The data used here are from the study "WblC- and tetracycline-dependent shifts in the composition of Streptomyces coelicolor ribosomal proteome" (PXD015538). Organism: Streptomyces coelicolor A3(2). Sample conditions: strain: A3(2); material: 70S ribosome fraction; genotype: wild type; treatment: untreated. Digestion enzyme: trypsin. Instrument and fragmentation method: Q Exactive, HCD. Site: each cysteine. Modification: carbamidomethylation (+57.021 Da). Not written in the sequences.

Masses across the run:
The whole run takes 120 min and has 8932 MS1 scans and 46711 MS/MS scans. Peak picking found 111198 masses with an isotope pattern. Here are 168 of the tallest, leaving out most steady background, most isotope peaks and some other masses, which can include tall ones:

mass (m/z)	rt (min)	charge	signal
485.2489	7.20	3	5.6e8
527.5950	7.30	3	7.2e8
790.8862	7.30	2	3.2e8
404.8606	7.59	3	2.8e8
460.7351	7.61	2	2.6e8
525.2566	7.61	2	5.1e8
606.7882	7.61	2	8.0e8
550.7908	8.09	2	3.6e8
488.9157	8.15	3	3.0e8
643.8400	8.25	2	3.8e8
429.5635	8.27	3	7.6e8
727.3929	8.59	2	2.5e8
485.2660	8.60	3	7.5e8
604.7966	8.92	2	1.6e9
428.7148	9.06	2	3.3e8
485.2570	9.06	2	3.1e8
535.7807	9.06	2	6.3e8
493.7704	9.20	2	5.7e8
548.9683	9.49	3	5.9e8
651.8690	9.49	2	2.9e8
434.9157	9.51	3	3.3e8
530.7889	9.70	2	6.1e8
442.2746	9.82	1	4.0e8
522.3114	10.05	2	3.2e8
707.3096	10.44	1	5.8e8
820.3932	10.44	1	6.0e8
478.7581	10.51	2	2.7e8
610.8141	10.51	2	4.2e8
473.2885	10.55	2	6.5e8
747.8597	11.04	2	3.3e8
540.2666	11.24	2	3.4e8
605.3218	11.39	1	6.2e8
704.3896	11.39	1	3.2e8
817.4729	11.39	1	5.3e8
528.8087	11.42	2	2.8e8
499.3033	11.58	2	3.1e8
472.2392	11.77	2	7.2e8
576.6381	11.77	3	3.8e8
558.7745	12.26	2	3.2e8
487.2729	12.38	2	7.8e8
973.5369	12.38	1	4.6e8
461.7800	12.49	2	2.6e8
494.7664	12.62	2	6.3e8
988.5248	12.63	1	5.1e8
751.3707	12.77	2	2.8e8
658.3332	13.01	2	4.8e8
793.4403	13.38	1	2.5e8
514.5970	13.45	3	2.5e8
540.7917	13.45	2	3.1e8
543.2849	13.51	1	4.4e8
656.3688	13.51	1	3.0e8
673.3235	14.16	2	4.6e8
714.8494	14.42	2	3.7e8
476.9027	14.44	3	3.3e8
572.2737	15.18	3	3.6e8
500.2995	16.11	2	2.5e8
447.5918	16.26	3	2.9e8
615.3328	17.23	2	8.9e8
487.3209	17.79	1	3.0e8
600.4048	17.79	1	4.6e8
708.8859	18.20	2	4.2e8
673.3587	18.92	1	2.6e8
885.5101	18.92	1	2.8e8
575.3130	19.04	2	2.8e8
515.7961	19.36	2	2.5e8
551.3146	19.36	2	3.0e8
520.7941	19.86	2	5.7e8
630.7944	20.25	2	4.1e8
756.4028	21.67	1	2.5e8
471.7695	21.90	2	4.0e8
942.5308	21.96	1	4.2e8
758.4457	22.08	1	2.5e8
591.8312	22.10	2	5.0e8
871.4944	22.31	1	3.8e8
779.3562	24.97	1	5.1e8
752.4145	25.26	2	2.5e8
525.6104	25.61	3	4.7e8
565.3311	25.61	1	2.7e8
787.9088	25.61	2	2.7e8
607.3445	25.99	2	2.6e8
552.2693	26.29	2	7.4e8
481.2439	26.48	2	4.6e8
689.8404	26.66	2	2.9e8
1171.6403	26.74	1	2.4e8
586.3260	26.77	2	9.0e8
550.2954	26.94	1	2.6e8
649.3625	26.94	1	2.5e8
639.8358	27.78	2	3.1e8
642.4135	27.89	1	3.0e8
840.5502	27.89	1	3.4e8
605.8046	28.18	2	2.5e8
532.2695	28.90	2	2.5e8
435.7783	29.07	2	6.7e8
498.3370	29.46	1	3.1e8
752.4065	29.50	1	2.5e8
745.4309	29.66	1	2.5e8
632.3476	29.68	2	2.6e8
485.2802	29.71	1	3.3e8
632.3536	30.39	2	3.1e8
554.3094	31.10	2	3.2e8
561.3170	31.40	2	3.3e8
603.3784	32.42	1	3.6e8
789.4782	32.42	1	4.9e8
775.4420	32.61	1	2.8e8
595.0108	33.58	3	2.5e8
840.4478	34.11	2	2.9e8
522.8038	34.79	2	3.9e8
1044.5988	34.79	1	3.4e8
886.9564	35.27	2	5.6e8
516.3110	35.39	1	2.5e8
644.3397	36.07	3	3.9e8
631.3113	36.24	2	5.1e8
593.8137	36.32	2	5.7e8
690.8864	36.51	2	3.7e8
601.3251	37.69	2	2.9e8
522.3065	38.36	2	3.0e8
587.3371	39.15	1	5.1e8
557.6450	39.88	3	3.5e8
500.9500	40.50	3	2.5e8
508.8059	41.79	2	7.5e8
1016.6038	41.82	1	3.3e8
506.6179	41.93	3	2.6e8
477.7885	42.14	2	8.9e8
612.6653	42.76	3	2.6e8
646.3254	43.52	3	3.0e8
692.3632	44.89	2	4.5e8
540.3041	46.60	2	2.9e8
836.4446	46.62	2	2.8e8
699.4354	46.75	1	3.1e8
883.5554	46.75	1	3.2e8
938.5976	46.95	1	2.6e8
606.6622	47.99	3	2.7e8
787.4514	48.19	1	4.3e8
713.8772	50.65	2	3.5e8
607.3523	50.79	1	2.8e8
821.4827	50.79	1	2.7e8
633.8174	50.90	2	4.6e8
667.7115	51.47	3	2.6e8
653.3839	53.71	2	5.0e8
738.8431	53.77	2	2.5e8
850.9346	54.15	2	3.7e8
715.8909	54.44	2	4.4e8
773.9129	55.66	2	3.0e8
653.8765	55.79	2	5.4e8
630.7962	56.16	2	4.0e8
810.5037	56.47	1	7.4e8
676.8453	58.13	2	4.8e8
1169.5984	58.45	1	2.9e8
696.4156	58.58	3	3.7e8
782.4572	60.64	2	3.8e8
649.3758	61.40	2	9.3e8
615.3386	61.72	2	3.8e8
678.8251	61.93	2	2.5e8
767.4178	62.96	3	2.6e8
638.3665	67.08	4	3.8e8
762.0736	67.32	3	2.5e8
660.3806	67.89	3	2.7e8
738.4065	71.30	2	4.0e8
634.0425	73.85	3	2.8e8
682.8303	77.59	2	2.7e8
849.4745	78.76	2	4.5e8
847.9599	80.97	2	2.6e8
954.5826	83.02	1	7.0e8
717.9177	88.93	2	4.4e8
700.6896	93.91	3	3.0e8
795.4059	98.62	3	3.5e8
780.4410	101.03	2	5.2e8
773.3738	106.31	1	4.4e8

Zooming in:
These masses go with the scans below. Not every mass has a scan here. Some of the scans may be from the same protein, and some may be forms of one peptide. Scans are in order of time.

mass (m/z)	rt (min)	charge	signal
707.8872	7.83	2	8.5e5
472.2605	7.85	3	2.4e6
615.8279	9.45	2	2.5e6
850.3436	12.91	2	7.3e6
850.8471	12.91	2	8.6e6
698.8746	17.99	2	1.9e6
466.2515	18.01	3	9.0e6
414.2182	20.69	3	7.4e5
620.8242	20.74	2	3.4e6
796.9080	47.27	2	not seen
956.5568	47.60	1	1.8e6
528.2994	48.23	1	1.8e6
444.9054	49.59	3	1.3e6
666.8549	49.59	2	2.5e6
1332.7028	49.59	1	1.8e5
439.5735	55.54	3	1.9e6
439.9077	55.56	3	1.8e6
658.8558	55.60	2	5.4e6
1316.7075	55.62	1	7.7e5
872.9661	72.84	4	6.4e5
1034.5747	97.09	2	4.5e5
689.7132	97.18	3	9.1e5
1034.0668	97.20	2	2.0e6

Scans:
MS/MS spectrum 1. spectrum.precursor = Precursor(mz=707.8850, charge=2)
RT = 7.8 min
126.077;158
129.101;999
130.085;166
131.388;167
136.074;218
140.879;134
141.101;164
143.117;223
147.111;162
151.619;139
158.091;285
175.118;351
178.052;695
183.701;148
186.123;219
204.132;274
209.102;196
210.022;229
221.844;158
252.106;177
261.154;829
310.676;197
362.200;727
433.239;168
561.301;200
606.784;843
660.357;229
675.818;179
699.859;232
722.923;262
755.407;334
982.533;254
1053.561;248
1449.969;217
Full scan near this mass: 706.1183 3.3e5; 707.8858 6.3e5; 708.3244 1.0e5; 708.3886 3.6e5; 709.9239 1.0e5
Peptide matches:
* GKGIRQDVQATGGK: 99%
Fragment ions: {"129.101": "y1-H2O", "130.085": "y1-NH3", "147.111": "y1", "186.123": "b2", "204.132": "y2", "261.154": "y3", "362.200": "y4", "433.239": "y5", "561.301": "y6", "660.357": "y7", "755.407": "b7", "982.533": "b9", "1053.561": "b10"}

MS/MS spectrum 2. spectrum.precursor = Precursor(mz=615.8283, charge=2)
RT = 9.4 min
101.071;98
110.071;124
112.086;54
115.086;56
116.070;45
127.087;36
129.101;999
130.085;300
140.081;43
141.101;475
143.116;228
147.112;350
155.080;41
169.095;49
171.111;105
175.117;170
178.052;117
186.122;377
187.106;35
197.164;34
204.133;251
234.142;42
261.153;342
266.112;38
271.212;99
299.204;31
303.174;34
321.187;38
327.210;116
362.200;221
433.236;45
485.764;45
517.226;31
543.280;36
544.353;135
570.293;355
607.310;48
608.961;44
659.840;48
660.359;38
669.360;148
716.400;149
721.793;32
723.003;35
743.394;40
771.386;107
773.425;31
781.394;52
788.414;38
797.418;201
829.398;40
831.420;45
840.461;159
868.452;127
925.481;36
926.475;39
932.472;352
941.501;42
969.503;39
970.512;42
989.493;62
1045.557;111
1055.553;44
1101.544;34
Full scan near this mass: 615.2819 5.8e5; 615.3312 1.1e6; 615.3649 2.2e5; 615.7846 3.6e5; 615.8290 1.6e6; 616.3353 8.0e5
Peptide matches:
* GIRQDVQATGGK selected as M+1: 90%
Fragment ions: {"101.071": "Q immonium", "112.086": "R-NH3 immonium", "129.101": "y1-H2O", "130.085": "y1-NH3", "143.116": "a2", "147.112": "y1", "171.111": "b2", "186.122": "y2-H2O", "187.106": "y2-NH3", "204.133": "y2", "261.153": "y3", "327.210": "b3", "362.200": "y4", "433.236": "y5", "543.280": "y6-H2O", "570.293": "b5", "660.359": "y7", "669.360": "b6", "797.418": "b7", "840.461": "a8", "868.452": "b8", "941.501": "a9", "969.503": "b9", "970.512": "b9 iso1"}

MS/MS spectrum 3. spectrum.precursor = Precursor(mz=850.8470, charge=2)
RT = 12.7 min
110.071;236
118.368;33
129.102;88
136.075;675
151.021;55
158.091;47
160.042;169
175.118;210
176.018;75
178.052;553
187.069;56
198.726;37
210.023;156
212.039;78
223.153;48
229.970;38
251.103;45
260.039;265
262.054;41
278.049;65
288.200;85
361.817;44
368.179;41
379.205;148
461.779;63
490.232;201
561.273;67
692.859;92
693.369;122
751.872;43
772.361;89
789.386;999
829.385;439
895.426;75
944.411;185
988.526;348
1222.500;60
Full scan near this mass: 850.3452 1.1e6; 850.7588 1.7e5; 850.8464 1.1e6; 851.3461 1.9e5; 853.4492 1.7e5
Peptide matches:
* GAYGEDYDGPNAGGGSGR selected as M+1: 90%
Fragment ions: {"136.075": "Y immonium", "158.091": "y1-NH3", "175.118": "y1", "490.232": "y6", "561.273": "y7", "772.361": "y9", "829.385": "y10", "944.411": "y11", "1222.500": "y13"}

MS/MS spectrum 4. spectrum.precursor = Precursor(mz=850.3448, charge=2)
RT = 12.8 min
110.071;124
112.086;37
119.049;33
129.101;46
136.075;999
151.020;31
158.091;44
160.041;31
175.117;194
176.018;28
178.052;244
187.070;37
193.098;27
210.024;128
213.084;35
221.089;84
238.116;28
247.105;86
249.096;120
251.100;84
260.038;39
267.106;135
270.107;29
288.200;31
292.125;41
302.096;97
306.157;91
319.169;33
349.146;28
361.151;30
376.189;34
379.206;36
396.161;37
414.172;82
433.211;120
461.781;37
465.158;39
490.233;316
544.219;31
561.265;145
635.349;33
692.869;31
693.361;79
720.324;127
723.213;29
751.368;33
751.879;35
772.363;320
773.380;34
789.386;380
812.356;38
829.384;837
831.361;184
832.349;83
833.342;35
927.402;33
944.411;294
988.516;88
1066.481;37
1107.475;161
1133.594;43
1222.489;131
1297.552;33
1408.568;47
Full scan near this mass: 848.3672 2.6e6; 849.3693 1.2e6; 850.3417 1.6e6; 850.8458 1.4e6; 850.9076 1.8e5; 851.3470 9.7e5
Peptide matches:
* GAYGEDYDGPNAGGGSGR: 99%
Fragment ions: {"112.086": "R-NH3 immonium", "136.075": "Y immonium", "158.091": "y1-NH3", "175.117": "y1", "187.070": "int(GE)", "221.089": "int(YG)", "270.107": "int(DGP)", "292.125": "b3", "302.096": "int(GED)", "319.169": "y3", "349.146": "b4", "376.189": "y4", "433.211": "y5", "465.158": "int(YGED)", "490.233": "y6", "561.265": "y7", "772.363": "y9", "812.356": "y10-NH3", "829.384": "y10", "944.411": "y11", "1107.475": "y12", "1222.489": "y13", "1408.568": "y15"}

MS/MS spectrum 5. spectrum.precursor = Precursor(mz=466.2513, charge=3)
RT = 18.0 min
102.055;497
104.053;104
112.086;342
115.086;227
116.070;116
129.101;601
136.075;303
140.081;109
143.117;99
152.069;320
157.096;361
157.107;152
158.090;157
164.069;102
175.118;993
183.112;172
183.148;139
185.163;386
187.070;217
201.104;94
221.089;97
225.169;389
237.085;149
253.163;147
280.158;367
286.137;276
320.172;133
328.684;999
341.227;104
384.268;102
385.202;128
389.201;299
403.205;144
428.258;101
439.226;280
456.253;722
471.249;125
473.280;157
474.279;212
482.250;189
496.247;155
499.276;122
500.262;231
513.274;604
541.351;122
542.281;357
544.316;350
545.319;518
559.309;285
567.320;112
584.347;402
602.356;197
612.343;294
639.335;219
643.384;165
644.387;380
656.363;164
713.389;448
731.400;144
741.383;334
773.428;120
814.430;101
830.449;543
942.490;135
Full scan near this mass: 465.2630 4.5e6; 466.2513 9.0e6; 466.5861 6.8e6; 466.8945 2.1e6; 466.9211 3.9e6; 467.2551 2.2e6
Peptide matches:
* RLADGVEPPMRR: 99%
Fragment ions: {"102.055": "E immonium", "104.053": "M immonium", "112.086": "R-NH3 immonium", "157.107": "y1-H2O", "158.090": "y1-NH3", "175.118": "y1", "253.163": "b2-NH3", "280.158": "y4 2+", "320.172": "y5-NH3 2+", "328.684": "y5 2+", "341.227": "b3", "428.258": "a4", "439.226": "b4-NH3", "456.253": "b4", "471.249": "y8 2+", "482.250": "int(PPMR)", "496.247": "b5-NH3", "513.274": "b5", "542.281": "y4-NH3", "559.309": "y4", "584.347": "a6", "612.343": "b6", "639.335": "y5-NH3", "656.363": "y5", "713.389": "a7", "741.383": "b7"}
Probable co-eluting peptide: VGEVAANIR, 2+, precursor 464.76. Ions: b2 157.096, b3 286.137, b4 385.202, y4 473.280, y5 544.316, y6 643.384

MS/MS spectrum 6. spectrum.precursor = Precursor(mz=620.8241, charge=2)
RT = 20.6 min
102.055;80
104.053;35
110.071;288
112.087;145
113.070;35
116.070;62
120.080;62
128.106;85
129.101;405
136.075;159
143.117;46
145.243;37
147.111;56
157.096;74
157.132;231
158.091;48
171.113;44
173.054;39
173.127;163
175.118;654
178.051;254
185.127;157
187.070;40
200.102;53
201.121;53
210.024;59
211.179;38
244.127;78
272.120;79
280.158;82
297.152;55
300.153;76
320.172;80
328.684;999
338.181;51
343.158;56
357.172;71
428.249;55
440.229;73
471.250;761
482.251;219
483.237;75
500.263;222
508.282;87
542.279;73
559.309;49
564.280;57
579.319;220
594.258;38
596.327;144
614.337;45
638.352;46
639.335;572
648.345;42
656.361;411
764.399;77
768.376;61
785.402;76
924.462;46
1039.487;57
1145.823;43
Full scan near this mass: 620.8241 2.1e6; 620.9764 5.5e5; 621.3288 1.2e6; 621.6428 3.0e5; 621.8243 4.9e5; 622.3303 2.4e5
Compared with scan 5, the neutral mass is about 156.10 Da lighter. The peaks in common include scan 5's y1, y4, y5, y5 2+ and y8 2+. Moved by the same mass: that scan's b3 to 185.127 (b2 here), b4 to 300.153 (b3 here), b5 to 357.172 (b4 here).
Peptide matches:
* LADGVEPPMRR: 99%
Fragment ions: {"102.055": "E immonium", "104.053": "M immonium", "112.087": "R-NH3 immonium", "129.101": "int(GV-CO)", "157.096": "int(GV)", "157.132": "a2", "158.091": "y1-NH3", "173.054": "int(DG)", "175.118": "y1", "185.127": "b2", "187.070": "int(AD)", "272.120": "int(DGV)", "300.153": "b3", "320.172": "y5-NH3 2+", "328.684": "y5 2+", "343.158": "int(ADGV)", "357.172": "b4", "471.250": "y8 2+", "482.251": "int(PPMR)", "542.279": "y4-NH3", "559.309": "y4", "564.280": "y10 2+", "639.335": "y5-NH3", "656.361": "y5", "768.376": "y6-NH3", "785.402": "y6", "924.462": "y8-NH3", "1039.487": "y9-NH3"}

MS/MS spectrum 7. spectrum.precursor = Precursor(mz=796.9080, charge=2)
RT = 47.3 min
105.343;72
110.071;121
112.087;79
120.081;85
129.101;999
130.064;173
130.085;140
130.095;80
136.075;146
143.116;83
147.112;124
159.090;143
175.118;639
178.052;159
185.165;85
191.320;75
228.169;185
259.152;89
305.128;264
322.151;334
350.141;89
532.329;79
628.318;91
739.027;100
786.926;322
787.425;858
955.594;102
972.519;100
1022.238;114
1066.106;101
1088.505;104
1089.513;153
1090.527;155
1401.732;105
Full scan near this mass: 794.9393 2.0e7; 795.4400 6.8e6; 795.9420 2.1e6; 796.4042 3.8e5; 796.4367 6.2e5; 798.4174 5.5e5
Peptide matches: none found

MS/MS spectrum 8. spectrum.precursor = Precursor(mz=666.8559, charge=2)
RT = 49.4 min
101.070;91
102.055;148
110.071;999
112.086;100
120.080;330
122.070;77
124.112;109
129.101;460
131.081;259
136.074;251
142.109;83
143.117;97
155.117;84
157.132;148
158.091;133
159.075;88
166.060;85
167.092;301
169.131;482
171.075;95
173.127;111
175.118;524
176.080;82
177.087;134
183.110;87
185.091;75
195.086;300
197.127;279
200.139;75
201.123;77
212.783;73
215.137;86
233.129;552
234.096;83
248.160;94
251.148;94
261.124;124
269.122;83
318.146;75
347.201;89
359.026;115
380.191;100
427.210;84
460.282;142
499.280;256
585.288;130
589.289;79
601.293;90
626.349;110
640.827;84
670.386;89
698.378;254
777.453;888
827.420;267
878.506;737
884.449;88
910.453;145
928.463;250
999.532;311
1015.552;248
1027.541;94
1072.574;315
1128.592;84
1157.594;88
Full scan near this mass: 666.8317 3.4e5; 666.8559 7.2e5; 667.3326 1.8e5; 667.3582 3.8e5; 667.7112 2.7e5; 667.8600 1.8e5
Peptide matches:
* M(+15.99)IGHTGFLLTAR: 99%
Fragment ions: {"110.071": "H immonium", "112.086": "R-NH3 immonium", "120.080": "F immonium", "131.081": "int(TG-CO)", "158.091": "y1-NH3", "159.075": "int(TG)", "167.092": "int(GH-CO)", "175.118": "y1", "195.086": "int(GH)", "197.127": "b2-CH4SO", "215.137": "int(LT)", "233.129": "a2", "261.124": "b2", "318.146": "b3", "347.201": "y3", "460.282": "y4", "499.280": "y9-H2O 2+", "777.453": "y7", "878.506": "y8", "1015.552": "y9", "1072.574": "y10"}

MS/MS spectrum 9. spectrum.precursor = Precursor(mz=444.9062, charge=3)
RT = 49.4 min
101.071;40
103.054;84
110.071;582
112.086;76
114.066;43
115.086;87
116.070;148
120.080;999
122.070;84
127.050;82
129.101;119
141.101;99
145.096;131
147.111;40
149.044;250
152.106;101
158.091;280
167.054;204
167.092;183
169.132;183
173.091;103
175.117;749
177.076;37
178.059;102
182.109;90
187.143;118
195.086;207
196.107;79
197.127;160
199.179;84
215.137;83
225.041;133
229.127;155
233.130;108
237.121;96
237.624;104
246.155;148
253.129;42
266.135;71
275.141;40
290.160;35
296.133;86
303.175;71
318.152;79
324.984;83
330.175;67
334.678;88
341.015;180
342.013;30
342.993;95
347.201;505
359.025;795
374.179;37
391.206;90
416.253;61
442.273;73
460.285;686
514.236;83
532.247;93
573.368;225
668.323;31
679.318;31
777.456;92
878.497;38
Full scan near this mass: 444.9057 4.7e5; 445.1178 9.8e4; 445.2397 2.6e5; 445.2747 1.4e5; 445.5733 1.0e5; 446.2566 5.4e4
The same neutral mass as scan 8, in a different charge state and at about the same time. Recurring here: that scan's y1, y3, y4, y7 and y8.
Peptide matches:
* M(+15.99)IGHTGFLLTAR: 99%
Fragment ions: {"110.071": "H immonium", "112.086": "R-NH3 immonium", "120.080": "F immonium", "145.096": "int(TA-CO)", "158.091": "y1-NH3", "167.092": "int(GH-CO)", "173.091": "int(TA)", "175.117": "y1", "187.143": "int(LT-CO)", "195.086": "int(GH)", "197.127": "b2-CH4SO", "215.137": "int(LT)", "229.127": "y2-NH3", "233.130": "a2", "246.155": "y2", "296.133": "int(GHT)", "330.175": "y3-NH3", "347.201": "y3", "391.206": "b4-CH4SO", "442.273": "y4-H2O", "460.285": "y4", "573.368": "y5", "777.456": "y7", "878.497": "y8"}

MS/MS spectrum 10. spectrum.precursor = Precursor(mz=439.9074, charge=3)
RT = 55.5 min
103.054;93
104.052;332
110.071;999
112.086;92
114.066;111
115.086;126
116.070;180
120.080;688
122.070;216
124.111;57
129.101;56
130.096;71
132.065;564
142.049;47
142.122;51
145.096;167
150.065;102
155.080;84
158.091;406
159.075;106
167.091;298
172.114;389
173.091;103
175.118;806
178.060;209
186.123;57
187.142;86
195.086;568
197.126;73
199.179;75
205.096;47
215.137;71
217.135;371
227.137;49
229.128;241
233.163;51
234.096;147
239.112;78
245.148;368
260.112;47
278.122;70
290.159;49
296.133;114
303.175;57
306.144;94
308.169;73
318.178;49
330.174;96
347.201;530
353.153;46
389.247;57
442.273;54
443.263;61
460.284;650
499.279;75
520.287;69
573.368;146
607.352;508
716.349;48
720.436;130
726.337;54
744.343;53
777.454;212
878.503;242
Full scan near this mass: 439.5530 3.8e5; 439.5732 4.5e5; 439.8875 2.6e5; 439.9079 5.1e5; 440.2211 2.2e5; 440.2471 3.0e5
Peptide matches:
* MIGHTGFLLTAR selected as M+1: 99%
Fragment ions: {"104.052": "M immonium", "110.071": "H immonium", "112.086": "R-NH3 immonium", "120.080": "F immonium", "145.096": "int(TA-CO)", "155.080": "int(TA-H2O)", "158.091": "y1-NH3", "159.075": "int(TG)", "167.091": "int(GH-CO)", "173.091": "int(TA)", "175.118": "y1", "187.142": "int(LT-CO)", "195.086": "int(GH)", "197.126": "int(LT-H2O)", "205.096": "int(GF)", "215.137": "int(LT)", "217.135": "a2", "229.128": "y2-NH3", "239.112": "int(HT)", "278.122": "int(GHT-H2O)", "296.133": "int(GHT)", "306.144": "int(TGF)", "308.169": "int(IGH)", "318.178": "int(GFL)", "330.174": "y3-NH3", "347.201": "y3", "353.153": "int(GHTG)", "442.273": "y4-H2O", "443.263": "y4-NH3", "460.284": "y4", "499.279": "y9-H2O 2+", "573.368": "y5", "716.349": "a7", "720.436": "y6", "726.337": "b7-H2O", "744.343": "b7", "777.454": "y7", "878.503": "y8"}

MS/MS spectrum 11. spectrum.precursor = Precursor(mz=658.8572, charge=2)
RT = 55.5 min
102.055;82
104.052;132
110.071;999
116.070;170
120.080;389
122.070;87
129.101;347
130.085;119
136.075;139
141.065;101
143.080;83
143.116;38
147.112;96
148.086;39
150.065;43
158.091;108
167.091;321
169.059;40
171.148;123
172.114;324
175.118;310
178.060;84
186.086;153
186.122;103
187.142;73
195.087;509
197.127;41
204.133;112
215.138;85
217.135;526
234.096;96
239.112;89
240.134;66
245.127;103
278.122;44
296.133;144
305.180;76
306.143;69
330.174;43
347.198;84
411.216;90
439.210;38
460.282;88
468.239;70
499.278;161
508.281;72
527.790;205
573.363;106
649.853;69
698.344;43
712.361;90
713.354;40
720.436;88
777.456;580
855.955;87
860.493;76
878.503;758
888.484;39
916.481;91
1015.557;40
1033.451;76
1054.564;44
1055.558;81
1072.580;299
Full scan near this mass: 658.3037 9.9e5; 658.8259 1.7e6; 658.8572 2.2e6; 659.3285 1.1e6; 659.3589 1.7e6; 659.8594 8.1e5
Against scan 9, this peptide measures about 16.00 Da lighter. Recurring here: scan 9's y1, y3, y4, y5, y7 and y8.
Peptide matches:
* MIGHTGFLLTAR: 99%
Fragment ions: {"104.052": "M immonium", "110.071": "H immonium", "120.080": "F immonium", "158.091": "y1-NH3", "167.091": "int(GH-CO)", "175.118": "y1", "187.142": "int(LT-CO)", "195.087": "int(GH)", "197.127": "int(LT-H2O)", "215.138": "int(LT)", "217.135": "a2", "239.112": "int(HT)", "245.127": "b2", "278.122": "int(GHT-H2O)", "296.133": "int(GHT)", "306.143": "int(TGF)", "330.174": "y3-NH3", "347.198": "y3", "411.216": "a4", "439.210": "b4", "460.282": "y4", "499.278": "y9-H2O 2+", "508.281": "y9 2+", "527.790": "y10-H2O 2+", "573.363": "y5", "649.853": "prec-H2O 2+", "720.436": "y6", "777.456": "y7", "860.493": "y8-H2O", "878.503": "y8", "1015.557": "y9", "1054.564": "y10-H2O", "1055.558": "y10-NH3", "1072.580": "y10"}

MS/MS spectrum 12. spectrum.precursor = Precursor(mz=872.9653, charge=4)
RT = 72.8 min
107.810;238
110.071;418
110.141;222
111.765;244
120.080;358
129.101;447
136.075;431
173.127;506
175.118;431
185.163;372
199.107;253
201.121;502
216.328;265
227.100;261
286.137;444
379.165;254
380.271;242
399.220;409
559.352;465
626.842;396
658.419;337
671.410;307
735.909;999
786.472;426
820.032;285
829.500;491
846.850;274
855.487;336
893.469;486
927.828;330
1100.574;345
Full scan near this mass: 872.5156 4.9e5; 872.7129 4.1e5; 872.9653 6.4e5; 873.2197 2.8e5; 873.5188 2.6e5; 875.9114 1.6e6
Peptide matches: unidentified

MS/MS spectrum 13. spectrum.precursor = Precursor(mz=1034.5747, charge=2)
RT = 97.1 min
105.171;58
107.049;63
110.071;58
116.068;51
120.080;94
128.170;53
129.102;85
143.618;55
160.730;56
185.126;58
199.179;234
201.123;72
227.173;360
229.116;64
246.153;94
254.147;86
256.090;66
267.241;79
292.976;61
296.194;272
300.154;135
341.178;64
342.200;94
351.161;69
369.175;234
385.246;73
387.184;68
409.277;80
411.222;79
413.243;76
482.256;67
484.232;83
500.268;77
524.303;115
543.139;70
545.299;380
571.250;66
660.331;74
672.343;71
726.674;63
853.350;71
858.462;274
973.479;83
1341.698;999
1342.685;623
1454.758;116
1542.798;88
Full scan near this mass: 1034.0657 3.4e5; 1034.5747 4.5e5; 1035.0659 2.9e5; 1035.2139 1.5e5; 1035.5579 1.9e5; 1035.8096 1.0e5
Peptide matches:
* LLLDASLPTGLDVVDAVEAR selected as M+1: 85%
* other: 15%
Fragment ions: {"199.179": "a2", "201.123": "int(SL)", "227.173": "b2", "229.116": "int(LD)", "246.153": "y2", "300.154": "int(LDA)", "342.200": "int(LLD)", "387.184": "int(LDAS)", "484.232": "int(PTGLD)", "545.299": "y5", "660.331": "y6", "858.462": "y8", "973.479": "y9", "1341.698": "y13", "1454.758": "y14"}

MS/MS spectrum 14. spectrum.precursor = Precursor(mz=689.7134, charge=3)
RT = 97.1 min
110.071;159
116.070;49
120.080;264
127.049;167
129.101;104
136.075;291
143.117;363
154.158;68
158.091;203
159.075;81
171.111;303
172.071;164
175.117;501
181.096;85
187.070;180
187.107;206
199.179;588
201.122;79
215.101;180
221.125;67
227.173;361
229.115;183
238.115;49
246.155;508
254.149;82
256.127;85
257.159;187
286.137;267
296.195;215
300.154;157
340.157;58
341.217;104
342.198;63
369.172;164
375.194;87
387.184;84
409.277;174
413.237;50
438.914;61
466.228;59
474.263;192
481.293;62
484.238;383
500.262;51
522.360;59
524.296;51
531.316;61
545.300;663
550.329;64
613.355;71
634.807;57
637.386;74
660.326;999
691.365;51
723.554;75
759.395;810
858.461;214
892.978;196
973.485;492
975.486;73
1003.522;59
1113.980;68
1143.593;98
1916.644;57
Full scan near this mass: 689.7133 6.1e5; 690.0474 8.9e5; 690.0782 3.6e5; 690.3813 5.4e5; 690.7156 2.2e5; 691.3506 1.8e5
Peptide matches:
* LLLDASLPTGLDVVDAVEAR: 99%
Fragment ions: {"143.117": "int(GL-CO)", "158.091": "y1-NH3", "159.075": "int(AS)", "171.111": "int(GL)", "175.117": "y1", "187.070": "int(DA)", "187.107": "int(DV-CO)", "199.179": "a2", "201.122": "int(SL)", "215.101": "int(DV)", "227.173": "b2", "229.115": "int(LD)", "238.115": "int(PTG-H2O)", "246.155": "y2", "256.127": "int(PTG)", "286.137": "int(GLD)", "300.154": "int(LDA)", "342.198": "int(LLD)", "375.194": "y3", "387.184": "int(LDAS)", "413.237": "int(LLDA)", "474.263": "y4", "484.238": "int(PTGLD)", "545.300": "y5", "613.355": "b6", "660.326": "y6", "759.395": "y7", "858.461": "y8", "973.485": "y9", "1143.593": "y11"}

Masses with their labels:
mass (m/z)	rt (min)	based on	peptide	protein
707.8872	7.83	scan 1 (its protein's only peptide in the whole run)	GKGIRQDVQATGGK	Lipoprotein (Q9RKQ3) (rests on one peptide)
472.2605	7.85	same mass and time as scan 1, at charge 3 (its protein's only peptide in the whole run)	GKGIRQDVQATGGK	Lipoprotein (Q9RKQ3) (rests on one peptide)
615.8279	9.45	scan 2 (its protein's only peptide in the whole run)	GIRQDVQATGGK selected as M+1	Lipoprotein (Q9RKQ3) (rests on one peptide)
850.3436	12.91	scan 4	GAYGEDYDGPNAGGGSGR	tRNA (adenine(58)-N(1))-methyltransferase TrmI (Q9RJ57)
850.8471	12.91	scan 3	GAYGEDYDGPNAGGGSGR selected as M+1	tRNA (adenine(58)-N(1))-methyltransferase TrmI (Q9RJ57)
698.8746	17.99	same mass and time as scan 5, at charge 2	RLADGVEPPMRR	tRNA (adenine(58)-N(1))-methyltransferase TrmI (Q9RJ57)
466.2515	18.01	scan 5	RLADGVEPPMRR	tRNA (adenine(58)-N(1))-methyltransferase TrmI (Q9RJ57)
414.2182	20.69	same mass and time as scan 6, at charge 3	LADGVEPPMRR	tRNA (adenine(58)-N(1))-methyltransferase TrmI (Q9RJ57)
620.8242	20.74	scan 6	LADGVEPPMRR	tRNA (adenine(58)-N(1))-methyltransferase TrmI (Q9RJ57)
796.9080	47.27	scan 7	no label	-
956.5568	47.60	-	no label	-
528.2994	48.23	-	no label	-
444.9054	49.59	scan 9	M(+15.99)IGHTGFLLTAR	tRNA (adenine(58)-N(1))-methyltransferase TrmI (Q9RJ57)
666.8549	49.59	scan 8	M(+15.99)IGHTGFLLTAR	tRNA (adenine(58)-N(1))-methyltransferase TrmI (Q9RJ57)
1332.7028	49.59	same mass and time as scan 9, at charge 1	M(+15.99)IGHTGFLLTAR	tRNA (adenine(58)-N(1))-methyltransferase TrmI (Q9RJ57)
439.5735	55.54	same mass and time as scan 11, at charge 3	MIGHTGFLLTAR	tRNA (adenine(58)-N(1))-methyltransferase TrmI (Q9RJ57)
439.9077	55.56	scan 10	MIGHTGFLLTAR selected as M+1	tRNA (adenine(58)-N(1))-methyltransferase TrmI (Q9RJ57)
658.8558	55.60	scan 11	MIGHTGFLLTAR	tRNA (adenine(58)-N(1))-methyltransferase TrmI (Q9RJ57)
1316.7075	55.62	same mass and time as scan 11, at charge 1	MIGHTGFLLTAR	tRNA (adenine(58)-N(1))-methyltransferase TrmI (Q9RJ57)
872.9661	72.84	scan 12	no label	-
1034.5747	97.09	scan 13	LLLDASLPTGLDVVDAVEAR selected as M+1	DUF2344 domain-containing protein (Q9L1H7)
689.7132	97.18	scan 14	LLLDASLPTGLDVVDAVEAR	DUF2344 domain-containing protein (Q9L1H7)
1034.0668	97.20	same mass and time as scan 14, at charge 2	LLLDASLPTGLDVVDAVEAR	DUF2344 domain-containing protein (Q9L1H7)

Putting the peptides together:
- Scans 1 and 2: 2 peptides of Lipoprotein (SCO2275, Q9RKQ3). These scans cover residues 115-128 of its 384 residues.
- Scans 3, 4, 5, 6, 8, 9, 10 and 11: 4 peptides of tRNA (adenine(58)-N(1))-methyltransferase TrmI (SCO1651, Q9RJ57). These scans cover residues 254-277 and 283-300 of its 300 residues.